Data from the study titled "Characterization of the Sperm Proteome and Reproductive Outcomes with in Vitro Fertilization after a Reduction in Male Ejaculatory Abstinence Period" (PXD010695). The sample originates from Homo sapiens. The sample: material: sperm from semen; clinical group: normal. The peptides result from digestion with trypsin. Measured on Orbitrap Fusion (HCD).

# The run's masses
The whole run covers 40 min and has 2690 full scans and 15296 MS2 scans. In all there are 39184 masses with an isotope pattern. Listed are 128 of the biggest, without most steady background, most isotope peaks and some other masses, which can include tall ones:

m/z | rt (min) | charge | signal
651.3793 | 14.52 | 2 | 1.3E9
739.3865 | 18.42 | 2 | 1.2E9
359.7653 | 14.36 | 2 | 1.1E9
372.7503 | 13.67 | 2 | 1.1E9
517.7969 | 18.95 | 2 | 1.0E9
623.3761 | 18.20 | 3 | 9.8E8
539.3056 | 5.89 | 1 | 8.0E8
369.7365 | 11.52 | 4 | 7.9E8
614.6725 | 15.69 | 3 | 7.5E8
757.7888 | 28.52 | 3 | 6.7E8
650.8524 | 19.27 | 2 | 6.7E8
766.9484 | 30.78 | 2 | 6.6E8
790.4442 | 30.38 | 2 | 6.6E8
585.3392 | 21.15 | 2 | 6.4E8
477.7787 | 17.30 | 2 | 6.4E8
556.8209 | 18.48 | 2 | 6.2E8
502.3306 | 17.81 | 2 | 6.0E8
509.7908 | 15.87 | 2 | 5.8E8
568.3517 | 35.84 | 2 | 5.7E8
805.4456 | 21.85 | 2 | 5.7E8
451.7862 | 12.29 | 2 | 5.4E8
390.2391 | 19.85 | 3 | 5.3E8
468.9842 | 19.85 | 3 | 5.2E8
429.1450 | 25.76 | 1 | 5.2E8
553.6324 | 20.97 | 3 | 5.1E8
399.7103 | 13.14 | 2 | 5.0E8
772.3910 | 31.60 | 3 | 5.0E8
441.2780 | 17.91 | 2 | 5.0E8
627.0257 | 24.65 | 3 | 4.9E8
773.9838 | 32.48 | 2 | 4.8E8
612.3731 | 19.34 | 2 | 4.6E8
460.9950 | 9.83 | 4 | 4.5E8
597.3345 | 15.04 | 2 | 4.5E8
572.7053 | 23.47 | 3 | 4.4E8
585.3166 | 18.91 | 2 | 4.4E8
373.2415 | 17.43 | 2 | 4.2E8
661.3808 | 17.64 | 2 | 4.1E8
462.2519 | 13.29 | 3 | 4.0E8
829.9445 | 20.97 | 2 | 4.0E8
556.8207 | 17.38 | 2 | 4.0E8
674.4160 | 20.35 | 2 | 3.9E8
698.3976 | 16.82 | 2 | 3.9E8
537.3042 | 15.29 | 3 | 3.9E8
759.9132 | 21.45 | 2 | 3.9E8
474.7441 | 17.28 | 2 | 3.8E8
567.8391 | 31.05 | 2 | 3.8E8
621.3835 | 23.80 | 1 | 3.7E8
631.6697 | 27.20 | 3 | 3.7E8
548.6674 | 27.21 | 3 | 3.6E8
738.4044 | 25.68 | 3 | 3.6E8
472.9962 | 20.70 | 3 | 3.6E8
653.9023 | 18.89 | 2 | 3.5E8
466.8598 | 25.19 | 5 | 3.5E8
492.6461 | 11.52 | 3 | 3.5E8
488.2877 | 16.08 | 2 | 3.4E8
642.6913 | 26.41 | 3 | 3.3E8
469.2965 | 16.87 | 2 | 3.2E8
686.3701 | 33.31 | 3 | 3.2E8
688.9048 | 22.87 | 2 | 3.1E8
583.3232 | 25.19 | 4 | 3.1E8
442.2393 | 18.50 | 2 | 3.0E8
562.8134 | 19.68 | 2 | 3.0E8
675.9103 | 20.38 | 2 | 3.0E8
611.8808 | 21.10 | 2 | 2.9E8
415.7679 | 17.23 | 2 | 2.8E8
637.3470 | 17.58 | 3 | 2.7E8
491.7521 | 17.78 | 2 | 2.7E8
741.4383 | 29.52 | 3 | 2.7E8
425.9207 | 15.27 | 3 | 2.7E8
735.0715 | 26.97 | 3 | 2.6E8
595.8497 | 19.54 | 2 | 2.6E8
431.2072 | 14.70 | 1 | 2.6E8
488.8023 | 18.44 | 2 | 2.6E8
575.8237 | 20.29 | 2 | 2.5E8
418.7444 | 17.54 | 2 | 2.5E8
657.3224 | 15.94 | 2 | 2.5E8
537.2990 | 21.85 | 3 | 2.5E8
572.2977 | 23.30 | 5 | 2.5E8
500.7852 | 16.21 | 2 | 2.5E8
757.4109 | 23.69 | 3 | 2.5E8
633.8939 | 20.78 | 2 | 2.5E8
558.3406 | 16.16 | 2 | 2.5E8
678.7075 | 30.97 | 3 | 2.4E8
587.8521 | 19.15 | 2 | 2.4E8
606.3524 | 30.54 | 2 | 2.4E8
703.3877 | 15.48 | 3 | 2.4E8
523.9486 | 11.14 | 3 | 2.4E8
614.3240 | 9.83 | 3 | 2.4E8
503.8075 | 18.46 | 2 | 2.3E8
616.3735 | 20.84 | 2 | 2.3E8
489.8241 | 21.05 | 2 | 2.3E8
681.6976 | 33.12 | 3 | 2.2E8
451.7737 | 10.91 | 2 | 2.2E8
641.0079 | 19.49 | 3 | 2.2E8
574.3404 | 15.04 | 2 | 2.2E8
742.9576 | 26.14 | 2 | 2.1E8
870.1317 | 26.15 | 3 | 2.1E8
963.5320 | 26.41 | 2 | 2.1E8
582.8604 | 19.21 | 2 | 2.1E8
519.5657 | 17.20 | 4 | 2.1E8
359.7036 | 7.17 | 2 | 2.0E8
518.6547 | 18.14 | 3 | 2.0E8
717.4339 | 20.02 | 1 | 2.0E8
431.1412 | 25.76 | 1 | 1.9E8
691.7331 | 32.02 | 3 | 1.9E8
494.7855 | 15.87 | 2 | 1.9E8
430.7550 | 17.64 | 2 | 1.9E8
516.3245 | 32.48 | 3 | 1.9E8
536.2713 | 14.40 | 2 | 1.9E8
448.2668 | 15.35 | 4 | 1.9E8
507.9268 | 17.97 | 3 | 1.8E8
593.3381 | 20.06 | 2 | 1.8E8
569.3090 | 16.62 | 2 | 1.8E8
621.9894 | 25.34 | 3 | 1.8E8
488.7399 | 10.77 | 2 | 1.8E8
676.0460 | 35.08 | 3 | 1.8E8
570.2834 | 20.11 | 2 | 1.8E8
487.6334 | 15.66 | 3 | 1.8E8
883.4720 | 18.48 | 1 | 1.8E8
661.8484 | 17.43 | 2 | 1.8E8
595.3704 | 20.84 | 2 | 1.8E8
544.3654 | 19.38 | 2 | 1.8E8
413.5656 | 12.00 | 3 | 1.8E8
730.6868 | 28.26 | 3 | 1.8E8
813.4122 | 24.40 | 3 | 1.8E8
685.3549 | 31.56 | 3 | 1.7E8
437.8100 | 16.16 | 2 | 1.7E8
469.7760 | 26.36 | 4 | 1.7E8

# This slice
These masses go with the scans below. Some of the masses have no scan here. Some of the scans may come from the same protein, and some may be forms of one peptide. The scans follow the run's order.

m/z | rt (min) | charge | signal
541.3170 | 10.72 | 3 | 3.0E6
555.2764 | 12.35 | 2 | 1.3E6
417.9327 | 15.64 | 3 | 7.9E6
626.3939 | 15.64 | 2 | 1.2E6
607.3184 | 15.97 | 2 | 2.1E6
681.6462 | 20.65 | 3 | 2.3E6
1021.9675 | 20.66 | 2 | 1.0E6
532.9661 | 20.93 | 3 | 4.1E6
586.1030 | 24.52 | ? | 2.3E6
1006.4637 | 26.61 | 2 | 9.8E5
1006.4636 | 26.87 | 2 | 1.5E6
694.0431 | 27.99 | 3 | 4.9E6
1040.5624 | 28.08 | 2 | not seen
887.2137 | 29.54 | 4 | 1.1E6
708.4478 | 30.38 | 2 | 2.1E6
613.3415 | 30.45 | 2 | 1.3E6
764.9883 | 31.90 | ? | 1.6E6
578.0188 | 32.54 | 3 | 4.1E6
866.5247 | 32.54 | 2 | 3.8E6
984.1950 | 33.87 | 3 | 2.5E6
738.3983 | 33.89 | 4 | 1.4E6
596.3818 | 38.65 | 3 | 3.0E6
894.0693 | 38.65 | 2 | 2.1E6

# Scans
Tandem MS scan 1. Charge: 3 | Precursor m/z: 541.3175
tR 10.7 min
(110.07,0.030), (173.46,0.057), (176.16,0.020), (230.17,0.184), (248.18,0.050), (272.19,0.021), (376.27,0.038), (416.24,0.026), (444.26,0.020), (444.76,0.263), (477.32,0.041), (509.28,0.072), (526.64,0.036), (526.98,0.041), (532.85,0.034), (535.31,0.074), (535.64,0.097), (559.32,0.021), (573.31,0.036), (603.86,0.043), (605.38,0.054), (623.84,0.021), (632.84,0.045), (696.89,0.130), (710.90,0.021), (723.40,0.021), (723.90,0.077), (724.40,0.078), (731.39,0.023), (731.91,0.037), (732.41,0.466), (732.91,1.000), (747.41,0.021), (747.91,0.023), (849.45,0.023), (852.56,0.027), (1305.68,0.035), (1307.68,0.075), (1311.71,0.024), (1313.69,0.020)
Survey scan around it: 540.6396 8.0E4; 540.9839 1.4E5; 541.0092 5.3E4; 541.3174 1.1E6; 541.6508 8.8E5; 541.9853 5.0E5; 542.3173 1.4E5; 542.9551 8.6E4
Plausible peptides:
1. (tmt)-GEK(tmt)DEQTK(tmt): 99%
Identified fragments: 230.17 -> tag ion, 376.27 -> y(1), 416.24 -> b(2), 444.76 -> b(4)^2, 477.32 -> y(2), 509.28 -> b(5)^2, 535.31 -> parent-H2O^3, 535.64 -> parent-NH3^3, 573.31 -> b(6)^2, 603.86 -> y(6)^2, 605.38 -> y(3), 623.84 -> b(7)^2, 849.45 -> y(5)

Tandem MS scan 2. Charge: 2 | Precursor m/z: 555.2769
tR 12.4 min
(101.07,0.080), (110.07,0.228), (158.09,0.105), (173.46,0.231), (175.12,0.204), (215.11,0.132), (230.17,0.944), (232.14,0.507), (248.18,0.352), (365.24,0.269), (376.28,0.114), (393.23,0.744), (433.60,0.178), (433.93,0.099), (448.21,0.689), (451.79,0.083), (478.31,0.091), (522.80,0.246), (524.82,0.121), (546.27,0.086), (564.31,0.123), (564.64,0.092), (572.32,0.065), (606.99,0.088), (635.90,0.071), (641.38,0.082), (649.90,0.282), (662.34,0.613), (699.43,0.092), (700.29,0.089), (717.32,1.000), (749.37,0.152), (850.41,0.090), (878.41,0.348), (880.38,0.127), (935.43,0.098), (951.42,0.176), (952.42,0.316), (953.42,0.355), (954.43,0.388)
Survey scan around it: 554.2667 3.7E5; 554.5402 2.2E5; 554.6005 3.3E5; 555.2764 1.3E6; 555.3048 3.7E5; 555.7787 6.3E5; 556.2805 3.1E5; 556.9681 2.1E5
Plausible peptides:
1. (tmt)-YPGDSEGR: 99%
Identified fragments: 158.09 -> y(1)-NH3, 175.12 -> y(1), 215.11 -> y(2)-NH3, 230.17 -> tag ion, 232.14 -> y(2), 365.24 -> a(1), 393.23 -> b(1), 448.21 -> y(4), 546.27 -> parent-H2O^2, 662.34 -> b(4), 700.29 -> y(7)-NH3, 717.32 -> y(7), 749.37 -> b(5), 850.41 -> a(6), 878.41 -> b(6), 935.43 -> b(7)

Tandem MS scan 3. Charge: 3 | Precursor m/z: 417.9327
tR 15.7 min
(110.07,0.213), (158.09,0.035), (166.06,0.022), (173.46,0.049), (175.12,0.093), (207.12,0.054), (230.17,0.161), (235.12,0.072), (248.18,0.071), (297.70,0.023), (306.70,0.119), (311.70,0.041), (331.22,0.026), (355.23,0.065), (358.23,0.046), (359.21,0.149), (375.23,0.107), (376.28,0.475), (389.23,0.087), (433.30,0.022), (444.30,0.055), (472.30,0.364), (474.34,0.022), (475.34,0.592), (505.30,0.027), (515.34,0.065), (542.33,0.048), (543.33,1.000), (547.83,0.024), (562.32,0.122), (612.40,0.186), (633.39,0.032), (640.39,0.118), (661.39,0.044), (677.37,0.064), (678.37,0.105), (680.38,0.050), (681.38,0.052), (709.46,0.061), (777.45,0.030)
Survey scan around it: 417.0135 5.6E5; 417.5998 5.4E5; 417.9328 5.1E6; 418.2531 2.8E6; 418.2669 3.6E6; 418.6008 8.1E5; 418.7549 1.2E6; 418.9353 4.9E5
Plausible peptides:
1. (tmt)-ELAPHVK(tmt): 99%
Identified fragments: 110.07 -> immonium H, 207.12 -> PH-CO internal, 230.17 -> tag ion, 235.12 -> PH internal, 306.70 -> y(3)^2, 331.22 -> a(1), 355.23 -> y(4)^2, 359.21 -> b(1), 376.28 -> y(1), 389.23 -> b(5)^2, 444.30 -> a(2), 472.30 -> b(2), 475.34 -> y(2), 515.34 -> a(3), 543.33 -> b(3), 612.40 -> y(3), 640.39 -> b(4), 709.46 -> y(4), 777.45 -> b(5)

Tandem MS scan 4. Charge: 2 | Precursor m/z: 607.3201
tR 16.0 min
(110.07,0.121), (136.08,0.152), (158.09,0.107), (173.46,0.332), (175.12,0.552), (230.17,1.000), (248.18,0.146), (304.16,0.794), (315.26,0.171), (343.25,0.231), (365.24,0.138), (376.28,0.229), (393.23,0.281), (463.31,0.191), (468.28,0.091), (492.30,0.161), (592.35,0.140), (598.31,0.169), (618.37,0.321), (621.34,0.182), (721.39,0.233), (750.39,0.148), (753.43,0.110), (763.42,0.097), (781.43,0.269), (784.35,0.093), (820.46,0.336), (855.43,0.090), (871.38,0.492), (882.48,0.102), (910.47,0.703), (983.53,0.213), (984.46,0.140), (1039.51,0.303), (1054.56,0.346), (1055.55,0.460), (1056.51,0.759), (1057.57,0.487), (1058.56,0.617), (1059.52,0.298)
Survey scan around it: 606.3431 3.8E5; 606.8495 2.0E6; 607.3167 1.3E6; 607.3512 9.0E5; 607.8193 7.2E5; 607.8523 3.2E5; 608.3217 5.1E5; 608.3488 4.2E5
Plausible peptides:
1. (tmt)-ISTSYEER: 90%
Identified fragments: 136.08 -> immonium Y, 158.09 -> y(1)-NH3, 175.12 -> y(1), 230.17 -> tag ion, 304.16 -> y(2), 315.26 -> a(1), 343.25 -> b(1), 598.31 -> parent-H2O^2, 618.37 -> b(4), 753.43 -> a(5), 763.42 -> b(5)-H2O, 781.43 -> b(5), 784.35 -> y(6), 871.38 -> y(7), 882.48 -> a(6), 910.47 -> b(6), 1039.51 -> b(7)

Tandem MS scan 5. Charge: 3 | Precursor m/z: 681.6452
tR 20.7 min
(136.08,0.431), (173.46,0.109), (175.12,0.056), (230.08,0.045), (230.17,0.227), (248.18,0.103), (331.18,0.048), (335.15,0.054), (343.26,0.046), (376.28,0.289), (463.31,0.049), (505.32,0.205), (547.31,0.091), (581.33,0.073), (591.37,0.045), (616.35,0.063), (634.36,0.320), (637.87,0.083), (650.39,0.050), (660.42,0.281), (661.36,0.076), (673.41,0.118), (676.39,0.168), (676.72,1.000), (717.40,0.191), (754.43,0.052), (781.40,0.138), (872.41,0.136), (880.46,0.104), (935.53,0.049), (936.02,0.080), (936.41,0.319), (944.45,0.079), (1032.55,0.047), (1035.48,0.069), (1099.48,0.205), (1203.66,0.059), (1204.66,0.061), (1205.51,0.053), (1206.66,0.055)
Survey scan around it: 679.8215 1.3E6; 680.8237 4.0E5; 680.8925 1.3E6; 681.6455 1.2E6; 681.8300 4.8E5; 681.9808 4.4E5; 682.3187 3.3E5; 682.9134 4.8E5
Plausible peptides:
1. (tmt)-IGM(ox)NC(cam)DYYM(ox)EEK(tmt): 99%
Identified fragments: 136.08 -> immonium Y, 230.17 -> tag ion, 343.26 -> b(1), 376.28 -> y(1), 505.32 -> y(2), 547.31 -> b(3), 616.35 -> y(3)-H2O, 634.36 -> y(3), 661.36 -> b(4), 717.40 -> y(4)-CH4SO, 781.40 -> y(4), 872.41 -> b(6)-CH4SO, 880.46 -> y(5)-CH4SO, 936.41 -> b(6), 944.45 -> y(5), 1035.48 -> b(7)-CH4SO, 1099.48 -> b(7), 1205.51 -> y(7)-NH3

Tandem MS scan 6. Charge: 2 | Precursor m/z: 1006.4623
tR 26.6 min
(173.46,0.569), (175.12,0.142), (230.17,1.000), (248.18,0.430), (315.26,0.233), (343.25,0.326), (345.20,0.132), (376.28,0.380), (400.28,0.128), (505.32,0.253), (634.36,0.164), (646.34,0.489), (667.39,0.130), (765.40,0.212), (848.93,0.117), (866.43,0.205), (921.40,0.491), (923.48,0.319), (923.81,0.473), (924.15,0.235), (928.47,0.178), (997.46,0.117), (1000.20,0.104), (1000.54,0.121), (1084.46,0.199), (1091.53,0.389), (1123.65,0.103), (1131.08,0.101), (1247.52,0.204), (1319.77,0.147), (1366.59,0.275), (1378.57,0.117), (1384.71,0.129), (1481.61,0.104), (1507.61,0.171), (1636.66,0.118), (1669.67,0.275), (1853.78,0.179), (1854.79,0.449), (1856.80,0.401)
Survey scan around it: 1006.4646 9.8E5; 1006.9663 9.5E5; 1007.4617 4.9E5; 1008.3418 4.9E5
Compared with scan 5, this peptide measures about 31.00 Da lighter. The peaks in common include scan 5's b(1), y(1), y(2) and y(3).
Plausible peptides:
1. (tmt)-IGMN(deam)C(cam)DYYMEEK(tmt): 99%
Identified fragments: 230.17 -> tag ion, 315.26 -> a(1), 343.25 -> b(1), 376.28 -> y(1), 400.28 -> b(2), 505.32 -> y(2), 634.36 -> y(3), 646.34 -> b(4), 765.40 -> y(4), 921.40 -> b(6), 928.47 -> y(5), 997.46 -> parent-H2O^2, 1084.46 -> b(7), 1091.53 -> y(6), 1247.52 -> b(8), 1366.59 -> y(8), 1378.57 -> b(9), 1481.61 -> y(9), 1507.61 -> b(10), 1636.66 -> b(11), 1669.67 -> y(11)

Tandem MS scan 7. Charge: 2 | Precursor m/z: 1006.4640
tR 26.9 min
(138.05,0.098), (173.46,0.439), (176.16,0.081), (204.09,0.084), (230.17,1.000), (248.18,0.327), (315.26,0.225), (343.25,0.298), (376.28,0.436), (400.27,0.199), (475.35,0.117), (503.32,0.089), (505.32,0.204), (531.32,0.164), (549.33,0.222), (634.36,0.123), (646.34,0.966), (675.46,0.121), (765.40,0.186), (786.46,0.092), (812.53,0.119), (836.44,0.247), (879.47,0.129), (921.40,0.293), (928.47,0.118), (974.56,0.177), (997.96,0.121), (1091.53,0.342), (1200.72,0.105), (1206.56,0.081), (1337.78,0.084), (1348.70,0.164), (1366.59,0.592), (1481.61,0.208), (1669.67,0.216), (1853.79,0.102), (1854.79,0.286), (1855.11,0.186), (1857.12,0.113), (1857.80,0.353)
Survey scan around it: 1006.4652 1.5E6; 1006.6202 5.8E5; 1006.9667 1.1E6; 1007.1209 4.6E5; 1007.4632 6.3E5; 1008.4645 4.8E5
Same precursor as scan 6 and at about the same time. The peaks in common include scan 6's y(2), y(3), y(4), y(5), y(6), y(8), y(9) and y(11).
Plausible peptides:
1. (tmt)-IGMN(deam)C(cam)DYYMEEK(tmt): 99%
Identified fragments: 230.17 -> tag ion, 315.26 -> a(1), 343.25 -> b(1), 376.28 -> y(1), 400.27 -> b(2), 503.32 -> a(3), 505.32 -> y(2), 531.32 -> b(3), 634.36 -> y(3), 646.34 -> b(4), 765.40 -> y(4), 921.40 -> b(6), 928.47 -> y(5), 1091.53 -> y(6), 1206.56 -> y(7), 1366.59 -> y(8), 1481.61 -> y(9), 1669.67 -> y(11)

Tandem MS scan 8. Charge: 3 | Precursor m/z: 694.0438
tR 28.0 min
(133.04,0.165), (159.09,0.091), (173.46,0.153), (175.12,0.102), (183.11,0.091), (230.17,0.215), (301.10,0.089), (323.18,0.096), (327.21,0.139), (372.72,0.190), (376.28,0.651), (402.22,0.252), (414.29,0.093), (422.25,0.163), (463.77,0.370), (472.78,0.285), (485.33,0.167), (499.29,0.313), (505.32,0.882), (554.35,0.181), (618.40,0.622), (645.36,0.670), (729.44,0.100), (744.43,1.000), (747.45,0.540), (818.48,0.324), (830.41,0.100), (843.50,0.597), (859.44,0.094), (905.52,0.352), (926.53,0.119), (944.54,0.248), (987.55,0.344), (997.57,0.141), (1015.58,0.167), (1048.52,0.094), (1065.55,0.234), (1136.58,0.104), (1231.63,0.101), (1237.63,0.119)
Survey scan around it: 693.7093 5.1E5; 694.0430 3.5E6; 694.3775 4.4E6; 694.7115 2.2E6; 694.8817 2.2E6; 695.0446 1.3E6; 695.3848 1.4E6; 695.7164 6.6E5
Plausible peptides:
1. (tmt)-AIAC(cam)VVTAC(cam)SAELEK(tmt): 99%
Identified fragments: 133.04 -> immonium C(cam), 230.17 -> tag ion, 376.28 -> y(1), 414.29 -> b(2), 485.33 -> b(3), 505.32 -> y(2), 618.40 -> y(3), 645.36 -> b(4), 729.44 -> y(4)-H2O, 744.43 -> b(5), 747.45 -> y(4), 818.48 -> y(5), 843.50 -> b(6), 905.52 -> y(6), 926.53 -> b(7)-H2O, 944.54 -> b(7), 997.57 -> b(8)-H2O, 1015.58 -> b(8), 1048.52 -> y(7)-NH3, 1065.55 -> y(7), 1136.58 -> y(8), 1237.63 -> y(9)

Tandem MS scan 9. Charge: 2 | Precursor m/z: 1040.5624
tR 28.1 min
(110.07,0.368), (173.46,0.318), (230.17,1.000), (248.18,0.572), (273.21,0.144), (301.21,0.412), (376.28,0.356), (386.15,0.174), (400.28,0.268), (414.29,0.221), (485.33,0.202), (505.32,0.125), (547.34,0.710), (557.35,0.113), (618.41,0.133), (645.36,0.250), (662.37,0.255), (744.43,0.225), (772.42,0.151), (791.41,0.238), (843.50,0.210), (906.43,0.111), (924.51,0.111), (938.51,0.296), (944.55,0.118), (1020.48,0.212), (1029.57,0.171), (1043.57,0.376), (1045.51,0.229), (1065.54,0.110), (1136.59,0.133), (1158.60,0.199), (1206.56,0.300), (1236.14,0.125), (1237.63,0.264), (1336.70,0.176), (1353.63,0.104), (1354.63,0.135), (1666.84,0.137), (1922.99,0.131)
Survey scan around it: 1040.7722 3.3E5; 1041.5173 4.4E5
The same neutral mass as scan 8, in a different charge state and at about the same time. The peaks in common include that scan's b(6), b(7), y(1), y(2), y(3), y(7), y(8) and y(9).
Plausible peptides:
1. (tmt)-AIAC(cam)VVTAC(cam)SAELEK(tmt): 99%
Identified fragments: 230.17 -> tag ion, 273.21 -> a(1), 301.21 -> b(1), 376.28 -> y(1), 414.29 -> b(2), 485.33 -> b(3), 505.32 -> y(2), 618.41 -> y(3), 645.36 -> b(4), 744.43 -> b(5), 843.50 -> b(6), 944.55 -> b(7), 1065.54 -> y(7), 1136.59 -> y(8), 1237.63 -> y(9), 1336.70 -> y(10), 1666.84 -> y(13)

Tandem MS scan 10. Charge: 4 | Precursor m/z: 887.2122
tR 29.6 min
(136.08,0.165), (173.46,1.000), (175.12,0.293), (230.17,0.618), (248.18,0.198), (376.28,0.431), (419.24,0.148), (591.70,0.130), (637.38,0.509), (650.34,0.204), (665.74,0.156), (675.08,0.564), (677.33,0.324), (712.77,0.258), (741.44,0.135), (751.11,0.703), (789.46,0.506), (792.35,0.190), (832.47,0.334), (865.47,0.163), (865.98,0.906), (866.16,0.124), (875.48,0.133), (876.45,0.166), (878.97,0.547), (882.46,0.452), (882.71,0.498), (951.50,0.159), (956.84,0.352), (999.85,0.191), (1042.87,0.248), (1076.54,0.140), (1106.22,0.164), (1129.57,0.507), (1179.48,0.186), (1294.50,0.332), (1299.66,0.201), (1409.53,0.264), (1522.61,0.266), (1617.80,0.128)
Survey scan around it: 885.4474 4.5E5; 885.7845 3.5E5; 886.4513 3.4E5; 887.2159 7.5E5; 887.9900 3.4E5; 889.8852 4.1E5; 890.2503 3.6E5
Plausible peptides:
1. (tmt)-ETIK(tmt)ENIK(tmt)EHLLDDEEEDEEIMR as its M+1 isotope: 90%
2. (tmt)-ETIK(tmt)EN(deam)IK(tmt)EHLLDDEEEDEEIMR: 5%
Identified fragments (best match): 175.12 -> y(1), 230.17 -> tag ion, 419.24 -> y(3), 591.70 -> b(9)^3, 637.38 -> b(10)^3, 675.08 -> b(11)^3, 677.33 -> y(5), 712.77 -> b(12)^3, 751.11 -> b(13)^3, 789.46 -> b(14)^3, 792.35 -> y(6), 832.47 -> b(15)^3, 875.48 -> b(16)^3, 882.46 -> parent-H2O^4, 882.71 -> parent-NH3^4, 956.84 -> b(18)^3, 999.85 -> b(19)^3, 1042.87 -> b(20)^3, 1179.48 -> y(9), 1294.50 -> y(10), 1409.53 -> y(11), 1522.61 -> y(12)

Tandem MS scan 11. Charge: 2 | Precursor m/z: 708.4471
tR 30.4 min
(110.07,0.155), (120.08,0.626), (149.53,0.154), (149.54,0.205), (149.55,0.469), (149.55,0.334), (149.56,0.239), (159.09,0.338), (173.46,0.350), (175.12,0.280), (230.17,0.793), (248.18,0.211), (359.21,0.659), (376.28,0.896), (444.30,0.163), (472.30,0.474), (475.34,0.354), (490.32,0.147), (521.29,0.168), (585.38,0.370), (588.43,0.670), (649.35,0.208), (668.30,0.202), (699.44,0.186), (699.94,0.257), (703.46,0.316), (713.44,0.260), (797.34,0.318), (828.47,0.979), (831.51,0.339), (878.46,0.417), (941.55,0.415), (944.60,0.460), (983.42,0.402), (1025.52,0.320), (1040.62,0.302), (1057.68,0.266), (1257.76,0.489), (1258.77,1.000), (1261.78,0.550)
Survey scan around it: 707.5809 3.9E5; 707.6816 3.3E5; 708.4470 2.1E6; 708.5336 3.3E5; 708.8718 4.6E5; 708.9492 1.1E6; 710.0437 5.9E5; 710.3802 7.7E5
Plausible peptides:
1. (tmt)-EILQDLVK(tmt): 99%
Identified fragments: 230.17 -> tag ion, 359.21 -> b(1), 376.28 -> y(1), 444.30 -> a(2), 472.30 -> b(2), 475.34 -> y(2), 585.38 -> b(3), 588.43 -> y(3), 699.44 -> parent-H2O^2, 699.94 -> parent-NH3^2, 703.46 -> y(4), 713.44 -> b(4), 828.47 -> b(5), 831.51 -> y(5), 941.55 -> b(6), 944.60 -> y(6), 1040.62 -> b(7), 1057.68 -> y(7)

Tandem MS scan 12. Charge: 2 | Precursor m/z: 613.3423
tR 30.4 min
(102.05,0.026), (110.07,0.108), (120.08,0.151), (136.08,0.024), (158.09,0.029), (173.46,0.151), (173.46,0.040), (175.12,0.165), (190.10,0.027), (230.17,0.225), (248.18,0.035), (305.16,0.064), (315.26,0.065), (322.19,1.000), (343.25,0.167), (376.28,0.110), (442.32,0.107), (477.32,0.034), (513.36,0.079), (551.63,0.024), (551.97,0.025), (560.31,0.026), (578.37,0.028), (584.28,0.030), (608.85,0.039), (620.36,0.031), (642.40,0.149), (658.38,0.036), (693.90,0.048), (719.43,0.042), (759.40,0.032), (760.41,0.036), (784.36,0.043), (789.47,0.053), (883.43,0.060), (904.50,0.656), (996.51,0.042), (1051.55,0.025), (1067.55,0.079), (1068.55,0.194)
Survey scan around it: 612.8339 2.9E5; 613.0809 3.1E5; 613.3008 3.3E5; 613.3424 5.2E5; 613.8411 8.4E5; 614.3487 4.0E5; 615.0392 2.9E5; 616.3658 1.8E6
Plausible peptides:
1. (tmt)-LVAEFDFR: 99%
Identified fragments: 102.05 -> immonium E, 120.08 -> immonium F, 158.09 -> y(1)-NH3, 175.12 -> y(1), 230.17 -> tag ion, 305.16 -> y(2)-NH3, 315.26 -> a(1), 322.19 -> y(2), 343.25 -> b(1), 442.32 -> b(2), 513.36 -> b(3), 584.28 -> y(4), 642.40 -> b(4), 784.36 -> y(6), 789.47 -> b(5), 883.43 -> y(7), 904.50 -> b(6)

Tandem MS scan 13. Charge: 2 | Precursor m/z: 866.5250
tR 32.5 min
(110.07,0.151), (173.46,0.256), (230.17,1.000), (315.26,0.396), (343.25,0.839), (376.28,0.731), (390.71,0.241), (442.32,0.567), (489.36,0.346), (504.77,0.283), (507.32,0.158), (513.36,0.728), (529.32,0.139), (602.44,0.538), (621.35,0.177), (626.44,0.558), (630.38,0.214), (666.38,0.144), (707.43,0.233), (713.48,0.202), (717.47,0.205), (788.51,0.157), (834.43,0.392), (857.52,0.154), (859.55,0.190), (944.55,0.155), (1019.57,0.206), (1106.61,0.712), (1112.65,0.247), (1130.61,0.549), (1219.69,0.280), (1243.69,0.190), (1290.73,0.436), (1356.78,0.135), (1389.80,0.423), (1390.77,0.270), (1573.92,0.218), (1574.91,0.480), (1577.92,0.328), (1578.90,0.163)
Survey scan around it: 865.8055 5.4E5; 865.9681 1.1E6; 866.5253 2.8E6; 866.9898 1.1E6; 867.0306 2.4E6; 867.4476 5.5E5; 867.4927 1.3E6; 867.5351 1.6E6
Plausible peptides:
1. (tmt)-IVAISC(cam)AADILK(tmt): 99%
Identified fragments: 230.17 -> tag ion, 315.26 -> a(1), 343.25 -> b(1), 376.28 -> y(1), 442.32 -> b(2), 489.36 -> y(2), 513.36 -> b(3), 602.44 -> y(3), 626.44 -> b(4), 713.48 -> b(5), 717.47 -> y(4), 788.51 -> y(5), 857.52 -> parent-H2O^2, 859.55 -> y(6), 944.55 -> b(7), 1019.57 -> y(7), 1106.61 -> y(8), 1130.61 -> b(9), 1219.69 -> y(9), 1243.69 -> b(10), 1290.73 -> y(10), 1356.78 -> b(11), 1389.80 -> y(11)

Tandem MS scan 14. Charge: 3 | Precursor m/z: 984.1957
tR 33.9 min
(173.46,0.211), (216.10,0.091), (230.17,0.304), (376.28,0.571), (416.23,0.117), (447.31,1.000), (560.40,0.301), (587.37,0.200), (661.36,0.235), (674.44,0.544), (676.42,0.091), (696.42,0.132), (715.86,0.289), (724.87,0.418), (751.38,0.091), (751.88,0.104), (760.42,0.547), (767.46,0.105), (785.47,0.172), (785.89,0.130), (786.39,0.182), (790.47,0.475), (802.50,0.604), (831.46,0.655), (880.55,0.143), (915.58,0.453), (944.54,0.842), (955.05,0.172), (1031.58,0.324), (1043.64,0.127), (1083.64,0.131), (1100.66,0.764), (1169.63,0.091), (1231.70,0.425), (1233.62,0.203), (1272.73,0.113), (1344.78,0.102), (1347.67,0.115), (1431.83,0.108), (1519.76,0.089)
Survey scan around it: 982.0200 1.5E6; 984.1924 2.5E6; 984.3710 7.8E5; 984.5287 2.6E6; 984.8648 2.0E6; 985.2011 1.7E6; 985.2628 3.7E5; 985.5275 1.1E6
Plausible peptides:
1. (tmt)-NM(ox)GLVALSSDNTASLMGQLQNIAK(tmt): 99%
Identified fragments: 216.10 -> NT internal, 230.17 -> tag ion, 376.28 -> y(1), 447.31 -> y(2), 560.40 -> y(3), 661.36 -> b(4), 674.44 -> y(4), 696.42 -> b(5)-CH4SO, 760.42 -> b(5), 767.46 -> b(6)-CH4SO, 785.47 -> y(5)-NH3, 802.50 -> y(5), 831.46 -> b(6), 880.55 -> b(7)-CH4SO, 915.58 -> y(6), 944.54 -> b(7), 1031.58 -> b(8), 1043.64 -> y(7), 1083.64 -> y(8)-NH3, 1100.66 -> y(8), 1231.70 -> y(9), 1344.78 -> y(10), 1347.67 -> b(11), 1431.83 -> y(11), 1519.76 -> b(13)

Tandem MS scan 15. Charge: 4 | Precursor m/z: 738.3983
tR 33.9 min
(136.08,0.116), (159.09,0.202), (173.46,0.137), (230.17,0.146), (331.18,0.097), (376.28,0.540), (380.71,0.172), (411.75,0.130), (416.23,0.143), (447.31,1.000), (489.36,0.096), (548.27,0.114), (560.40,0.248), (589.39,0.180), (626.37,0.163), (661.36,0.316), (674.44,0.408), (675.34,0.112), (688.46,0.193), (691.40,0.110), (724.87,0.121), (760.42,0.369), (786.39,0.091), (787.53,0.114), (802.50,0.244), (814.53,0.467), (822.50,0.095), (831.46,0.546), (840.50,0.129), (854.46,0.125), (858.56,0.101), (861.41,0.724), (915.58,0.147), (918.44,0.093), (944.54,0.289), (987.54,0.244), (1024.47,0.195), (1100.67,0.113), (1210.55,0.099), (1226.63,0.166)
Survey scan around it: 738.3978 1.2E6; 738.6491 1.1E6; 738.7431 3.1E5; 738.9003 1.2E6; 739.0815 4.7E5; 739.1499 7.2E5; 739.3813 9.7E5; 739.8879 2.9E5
Same neutral mass as scan 14, in a different charge state and at about the same time. Shared peaks include scan 14's b(7), y(1), y(2), y(3), y(4), y(5), y(6) and y(8).
Plausible peptides:
1. (tmt)-NM(ox)GLVALSSDNTASLMGQLQNIAK(tmt): 99%
Identified fragments: 230.17 -> tag ion, 376.28 -> y(1), 447.31 -> y(2), 548.27 -> b(3), 560.40 -> y(3), 661.36 -> b(4), 674.44 -> y(4), 760.42 -> b(5), 802.50 -> y(5), 831.46 -> b(6), 915.58 -> y(6), 944.54 -> b(7), 1100.67 -> y(8)

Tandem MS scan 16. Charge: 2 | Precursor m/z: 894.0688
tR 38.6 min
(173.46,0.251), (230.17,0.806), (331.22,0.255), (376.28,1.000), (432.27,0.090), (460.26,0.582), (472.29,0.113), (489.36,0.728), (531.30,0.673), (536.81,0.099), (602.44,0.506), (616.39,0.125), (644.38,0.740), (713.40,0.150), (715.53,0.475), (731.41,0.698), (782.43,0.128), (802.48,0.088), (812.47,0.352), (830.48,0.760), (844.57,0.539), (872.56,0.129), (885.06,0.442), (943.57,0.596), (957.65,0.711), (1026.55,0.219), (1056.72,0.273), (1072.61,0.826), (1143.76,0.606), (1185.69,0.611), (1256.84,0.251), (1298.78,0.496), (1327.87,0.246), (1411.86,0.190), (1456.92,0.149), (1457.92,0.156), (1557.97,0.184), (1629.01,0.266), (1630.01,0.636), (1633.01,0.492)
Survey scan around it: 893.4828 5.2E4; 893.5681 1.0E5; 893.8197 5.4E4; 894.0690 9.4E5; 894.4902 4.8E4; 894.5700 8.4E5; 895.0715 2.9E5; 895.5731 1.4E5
Plausible peptides:
1. (tmt)-TEALSVIELLLK(tmt): 99%
Identified fragments: 230.17 -> tag ion, 331.22 -> b(1), 376.28 -> y(1), 432.27 -> a(2), 460.26 -> b(2), 489.36 -> y(2), 531.30 -> b(3), 602.44 -> y(3), 616.39 -> a(4), 644.38 -> b(4), 713.40 -> b(5)-H2O, 715.53 -> y(4), 731.41 -> b(5), 802.48 -> a(6), 812.47 -> b(6)-H2O, 830.48 -> b(6), 844.57 -> y(5), 885.06 -> parent-H2O^2, 943.57 -> b(7), 957.65 -> y(6), 1056.72 -> y(7), 1072.61 -> b(8), 1143.76 -> y(8), 1185.69 -> b(9), 1256.84 -> y(9), 1298.78 -> b(10), 1327.87 -> y(10), 1411.86 -> b(11), 1456.92 -> y(11), 1457.92 -> y(11) 13C

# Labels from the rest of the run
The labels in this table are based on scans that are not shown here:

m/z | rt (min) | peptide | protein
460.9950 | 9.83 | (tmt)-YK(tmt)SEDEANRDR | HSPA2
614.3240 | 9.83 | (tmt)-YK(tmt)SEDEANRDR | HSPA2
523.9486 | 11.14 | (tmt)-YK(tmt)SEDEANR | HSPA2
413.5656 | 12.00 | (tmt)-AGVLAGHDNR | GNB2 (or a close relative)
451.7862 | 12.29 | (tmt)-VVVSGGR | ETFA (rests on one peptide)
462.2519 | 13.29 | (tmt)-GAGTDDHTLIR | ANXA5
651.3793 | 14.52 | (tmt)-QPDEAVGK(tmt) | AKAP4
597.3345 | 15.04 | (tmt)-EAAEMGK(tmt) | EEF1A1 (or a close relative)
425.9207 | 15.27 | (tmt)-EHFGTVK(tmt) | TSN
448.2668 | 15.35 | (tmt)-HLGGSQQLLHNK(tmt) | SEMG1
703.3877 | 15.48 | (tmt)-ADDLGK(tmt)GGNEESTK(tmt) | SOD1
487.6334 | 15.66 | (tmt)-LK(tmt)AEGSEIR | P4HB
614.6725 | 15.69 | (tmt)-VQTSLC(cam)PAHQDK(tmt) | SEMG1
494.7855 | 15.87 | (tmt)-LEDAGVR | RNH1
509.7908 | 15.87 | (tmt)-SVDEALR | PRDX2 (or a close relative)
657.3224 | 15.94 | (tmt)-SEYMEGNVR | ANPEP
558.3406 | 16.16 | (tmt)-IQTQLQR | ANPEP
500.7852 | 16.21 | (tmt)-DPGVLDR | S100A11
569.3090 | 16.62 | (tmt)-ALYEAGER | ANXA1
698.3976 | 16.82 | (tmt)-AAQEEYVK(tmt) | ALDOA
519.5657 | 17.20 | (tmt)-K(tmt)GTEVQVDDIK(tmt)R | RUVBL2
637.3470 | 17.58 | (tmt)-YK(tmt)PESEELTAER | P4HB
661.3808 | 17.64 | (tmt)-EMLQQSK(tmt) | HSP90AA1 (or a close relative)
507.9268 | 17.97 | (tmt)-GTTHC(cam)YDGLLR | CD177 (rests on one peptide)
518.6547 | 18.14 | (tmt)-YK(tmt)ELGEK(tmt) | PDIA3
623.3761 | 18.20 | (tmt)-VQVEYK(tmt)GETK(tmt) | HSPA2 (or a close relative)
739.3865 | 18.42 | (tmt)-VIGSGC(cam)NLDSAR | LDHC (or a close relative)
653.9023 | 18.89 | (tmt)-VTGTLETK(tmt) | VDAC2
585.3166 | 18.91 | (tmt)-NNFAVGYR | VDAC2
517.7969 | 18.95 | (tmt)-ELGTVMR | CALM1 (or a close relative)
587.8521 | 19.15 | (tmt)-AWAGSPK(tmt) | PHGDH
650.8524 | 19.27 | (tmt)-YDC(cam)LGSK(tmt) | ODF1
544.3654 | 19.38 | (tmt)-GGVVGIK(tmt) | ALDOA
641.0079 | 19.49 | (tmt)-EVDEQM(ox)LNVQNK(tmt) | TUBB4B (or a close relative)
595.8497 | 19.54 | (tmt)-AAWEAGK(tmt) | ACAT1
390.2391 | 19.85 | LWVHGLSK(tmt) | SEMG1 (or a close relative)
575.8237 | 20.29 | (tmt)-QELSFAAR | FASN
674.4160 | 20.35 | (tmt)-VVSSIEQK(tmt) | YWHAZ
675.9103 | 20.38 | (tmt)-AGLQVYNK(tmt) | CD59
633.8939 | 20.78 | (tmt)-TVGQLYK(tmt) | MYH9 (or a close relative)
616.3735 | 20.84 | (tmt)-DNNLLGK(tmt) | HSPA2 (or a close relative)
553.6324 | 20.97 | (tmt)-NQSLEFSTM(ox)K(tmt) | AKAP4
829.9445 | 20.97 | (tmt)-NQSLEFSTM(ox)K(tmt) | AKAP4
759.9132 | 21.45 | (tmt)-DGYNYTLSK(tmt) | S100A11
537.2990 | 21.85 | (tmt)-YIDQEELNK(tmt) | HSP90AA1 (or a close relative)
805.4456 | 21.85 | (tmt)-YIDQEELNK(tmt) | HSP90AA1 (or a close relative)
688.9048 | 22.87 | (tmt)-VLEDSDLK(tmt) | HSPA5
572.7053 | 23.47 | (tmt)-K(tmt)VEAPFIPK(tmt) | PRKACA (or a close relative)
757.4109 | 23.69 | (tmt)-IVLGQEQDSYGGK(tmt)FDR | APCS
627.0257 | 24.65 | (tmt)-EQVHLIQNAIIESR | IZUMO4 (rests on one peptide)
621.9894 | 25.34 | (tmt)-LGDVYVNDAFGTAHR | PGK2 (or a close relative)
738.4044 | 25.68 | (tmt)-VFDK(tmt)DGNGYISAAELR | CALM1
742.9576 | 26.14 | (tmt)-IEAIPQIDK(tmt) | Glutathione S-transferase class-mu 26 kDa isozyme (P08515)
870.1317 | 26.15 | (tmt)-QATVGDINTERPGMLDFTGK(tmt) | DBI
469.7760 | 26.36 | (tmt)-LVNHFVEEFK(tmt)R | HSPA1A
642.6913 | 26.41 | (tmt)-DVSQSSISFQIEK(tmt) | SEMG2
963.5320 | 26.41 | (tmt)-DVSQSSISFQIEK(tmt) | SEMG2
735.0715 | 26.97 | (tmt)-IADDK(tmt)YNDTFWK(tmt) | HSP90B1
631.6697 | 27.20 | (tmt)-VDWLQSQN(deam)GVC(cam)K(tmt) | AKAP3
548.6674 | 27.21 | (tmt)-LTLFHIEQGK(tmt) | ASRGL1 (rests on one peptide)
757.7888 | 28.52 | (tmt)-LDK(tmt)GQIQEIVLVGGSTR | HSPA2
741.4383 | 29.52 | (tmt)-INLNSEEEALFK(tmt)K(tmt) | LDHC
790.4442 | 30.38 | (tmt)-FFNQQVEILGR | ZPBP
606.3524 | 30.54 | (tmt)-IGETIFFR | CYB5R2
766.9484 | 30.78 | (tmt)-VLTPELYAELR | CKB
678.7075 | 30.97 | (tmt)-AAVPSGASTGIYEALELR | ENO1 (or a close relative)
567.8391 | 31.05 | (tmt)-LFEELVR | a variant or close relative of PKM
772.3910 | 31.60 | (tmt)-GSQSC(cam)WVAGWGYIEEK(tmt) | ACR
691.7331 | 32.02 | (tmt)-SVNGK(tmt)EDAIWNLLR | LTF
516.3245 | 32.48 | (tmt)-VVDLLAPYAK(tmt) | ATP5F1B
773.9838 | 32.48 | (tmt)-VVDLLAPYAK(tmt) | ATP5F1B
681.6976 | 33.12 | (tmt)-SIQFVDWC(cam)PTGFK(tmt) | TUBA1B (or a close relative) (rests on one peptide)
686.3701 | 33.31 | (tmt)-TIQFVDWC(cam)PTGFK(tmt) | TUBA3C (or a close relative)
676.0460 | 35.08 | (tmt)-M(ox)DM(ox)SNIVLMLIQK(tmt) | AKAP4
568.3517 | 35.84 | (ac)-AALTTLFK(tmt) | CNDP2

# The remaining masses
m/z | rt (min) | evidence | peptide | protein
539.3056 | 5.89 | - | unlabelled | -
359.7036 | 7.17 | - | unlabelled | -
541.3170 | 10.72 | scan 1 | (tmt)-GEK(tmt)DEQTK(tmt) | SPART
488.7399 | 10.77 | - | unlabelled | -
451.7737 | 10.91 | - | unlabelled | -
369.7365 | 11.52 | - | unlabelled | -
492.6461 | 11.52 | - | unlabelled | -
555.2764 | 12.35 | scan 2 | (tmt)-YPGDSEGR | TCP11
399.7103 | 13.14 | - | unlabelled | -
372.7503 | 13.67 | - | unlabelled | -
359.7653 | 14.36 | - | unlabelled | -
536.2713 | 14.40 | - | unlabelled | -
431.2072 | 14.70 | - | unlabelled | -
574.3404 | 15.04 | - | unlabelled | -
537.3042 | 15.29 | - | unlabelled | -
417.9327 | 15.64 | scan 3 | (tmt)-ELAPHVK(tmt) | SPART
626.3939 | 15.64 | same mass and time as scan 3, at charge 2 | (tmt)-ELAPHVK(tmt) | SPART
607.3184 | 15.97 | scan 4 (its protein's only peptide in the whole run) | (tmt)-ISTSYEER | WDR7 (rests on one peptide)
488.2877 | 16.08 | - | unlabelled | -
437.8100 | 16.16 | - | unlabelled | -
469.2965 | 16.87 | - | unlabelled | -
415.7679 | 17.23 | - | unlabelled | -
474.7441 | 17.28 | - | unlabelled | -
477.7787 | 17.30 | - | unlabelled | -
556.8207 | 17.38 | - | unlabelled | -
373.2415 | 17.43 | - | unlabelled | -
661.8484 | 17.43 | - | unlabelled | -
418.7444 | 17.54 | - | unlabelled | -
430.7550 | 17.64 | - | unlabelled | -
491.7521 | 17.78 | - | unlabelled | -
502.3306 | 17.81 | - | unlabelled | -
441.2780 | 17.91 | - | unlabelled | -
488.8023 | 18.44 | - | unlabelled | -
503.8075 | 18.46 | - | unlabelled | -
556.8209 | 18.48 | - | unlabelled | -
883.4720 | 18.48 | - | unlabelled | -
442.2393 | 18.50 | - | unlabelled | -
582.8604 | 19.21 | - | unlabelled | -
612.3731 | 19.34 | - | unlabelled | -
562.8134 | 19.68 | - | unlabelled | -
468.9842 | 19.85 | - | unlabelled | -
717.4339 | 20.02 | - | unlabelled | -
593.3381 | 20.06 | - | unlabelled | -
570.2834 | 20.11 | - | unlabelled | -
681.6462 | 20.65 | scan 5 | (tmt)-IGM(ox)NC(cam)DYYM(ox)EEK(tmt) | TCP11
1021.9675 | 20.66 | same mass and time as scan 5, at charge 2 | (tmt)-IGM(ox)NC(cam)DYYM(ox)EEK(tmt) | TCP11
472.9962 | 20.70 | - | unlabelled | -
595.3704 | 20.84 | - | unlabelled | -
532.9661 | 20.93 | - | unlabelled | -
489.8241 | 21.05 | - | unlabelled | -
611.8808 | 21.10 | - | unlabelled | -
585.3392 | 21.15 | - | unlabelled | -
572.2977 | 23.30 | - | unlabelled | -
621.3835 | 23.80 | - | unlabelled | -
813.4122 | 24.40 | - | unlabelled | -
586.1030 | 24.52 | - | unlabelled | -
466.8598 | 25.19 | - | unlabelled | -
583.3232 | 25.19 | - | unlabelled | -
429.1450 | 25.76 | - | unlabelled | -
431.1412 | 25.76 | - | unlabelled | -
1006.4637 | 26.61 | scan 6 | (tmt)-IGMN(deam)C(cam)DYYMEEK(tmt) | TCP11
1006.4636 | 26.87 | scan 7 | (tmt)-IGMN(deam)C(cam)DYYMEEK(tmt) | TCP11
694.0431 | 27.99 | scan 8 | (tmt)-AIAC(cam)VVTAC(cam)SAELEK(tmt) | ECPAS
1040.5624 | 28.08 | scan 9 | (tmt)-AIAC(cam)VVTAC(cam)SAELEK(tmt) | ECPAS
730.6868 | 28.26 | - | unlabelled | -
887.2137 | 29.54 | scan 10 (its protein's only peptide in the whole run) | (tmt)-ETIK(tmt)ENIK(tmt)EHLLDDEEEDEEIMR as its M+1 isotope | WDR7 (rests on one peptide)
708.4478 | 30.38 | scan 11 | (tmt)-EILQDLVK(tmt) | ECPAS
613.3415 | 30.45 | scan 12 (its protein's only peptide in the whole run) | (tmt)-LVAEFDFR | GAS6 (rests on one peptide)
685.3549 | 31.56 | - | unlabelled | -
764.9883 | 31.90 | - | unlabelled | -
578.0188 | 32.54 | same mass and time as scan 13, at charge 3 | (tmt)-IVAISC(cam)AADILK(tmt) | ECPAS
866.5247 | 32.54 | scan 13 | (tmt)-IVAISC(cam)AADILK(tmt) | ECPAS
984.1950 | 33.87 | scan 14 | (tmt)-NM(ox)GLVALSSDNTASLMGQLQNIAK(tmt) | TCP11
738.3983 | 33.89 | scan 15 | (tmt)-NM(ox)GLVALSSDNTASLMGQLQNIAK(tmt) | TCP11
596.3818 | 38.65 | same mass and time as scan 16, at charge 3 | (tmt)-TEALSVIELLLK(tmt) | ECPAS
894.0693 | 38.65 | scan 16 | (tmt)-TEALSVIELLLK(tmt) | ECPAS

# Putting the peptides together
- Scans 1 and 3: 2 peptides of Spartin (SPART, Q8N0X7). These scans cover residues 508-514 and 649-656 of its 666 residues.
- Scans 2, 5, 6, 7, 14 and 15: 3 peptides of T-complex protein 11 homolog (TCP11, Q8WWU5). These scans cover residues 12-19, 62-73 and 394-417 of its 503 residues.
- Scans 4 and 10: 2 peptides of WD repeat-containing protein 7 (WDR7, Q9Y4E6). These scans cover residues 748-770 and 1113-1120 of its 1490 residues.
- Scans 8, 9, 11, 13 and 16: 4 peptides of Proteasome adapter and scaffold protein ECM29 (ECPAS, Q5VYK3). These scans cover residues 1162-1169, 1591-1605, 1633-1644 and 1785-1796 of its 1845 residues.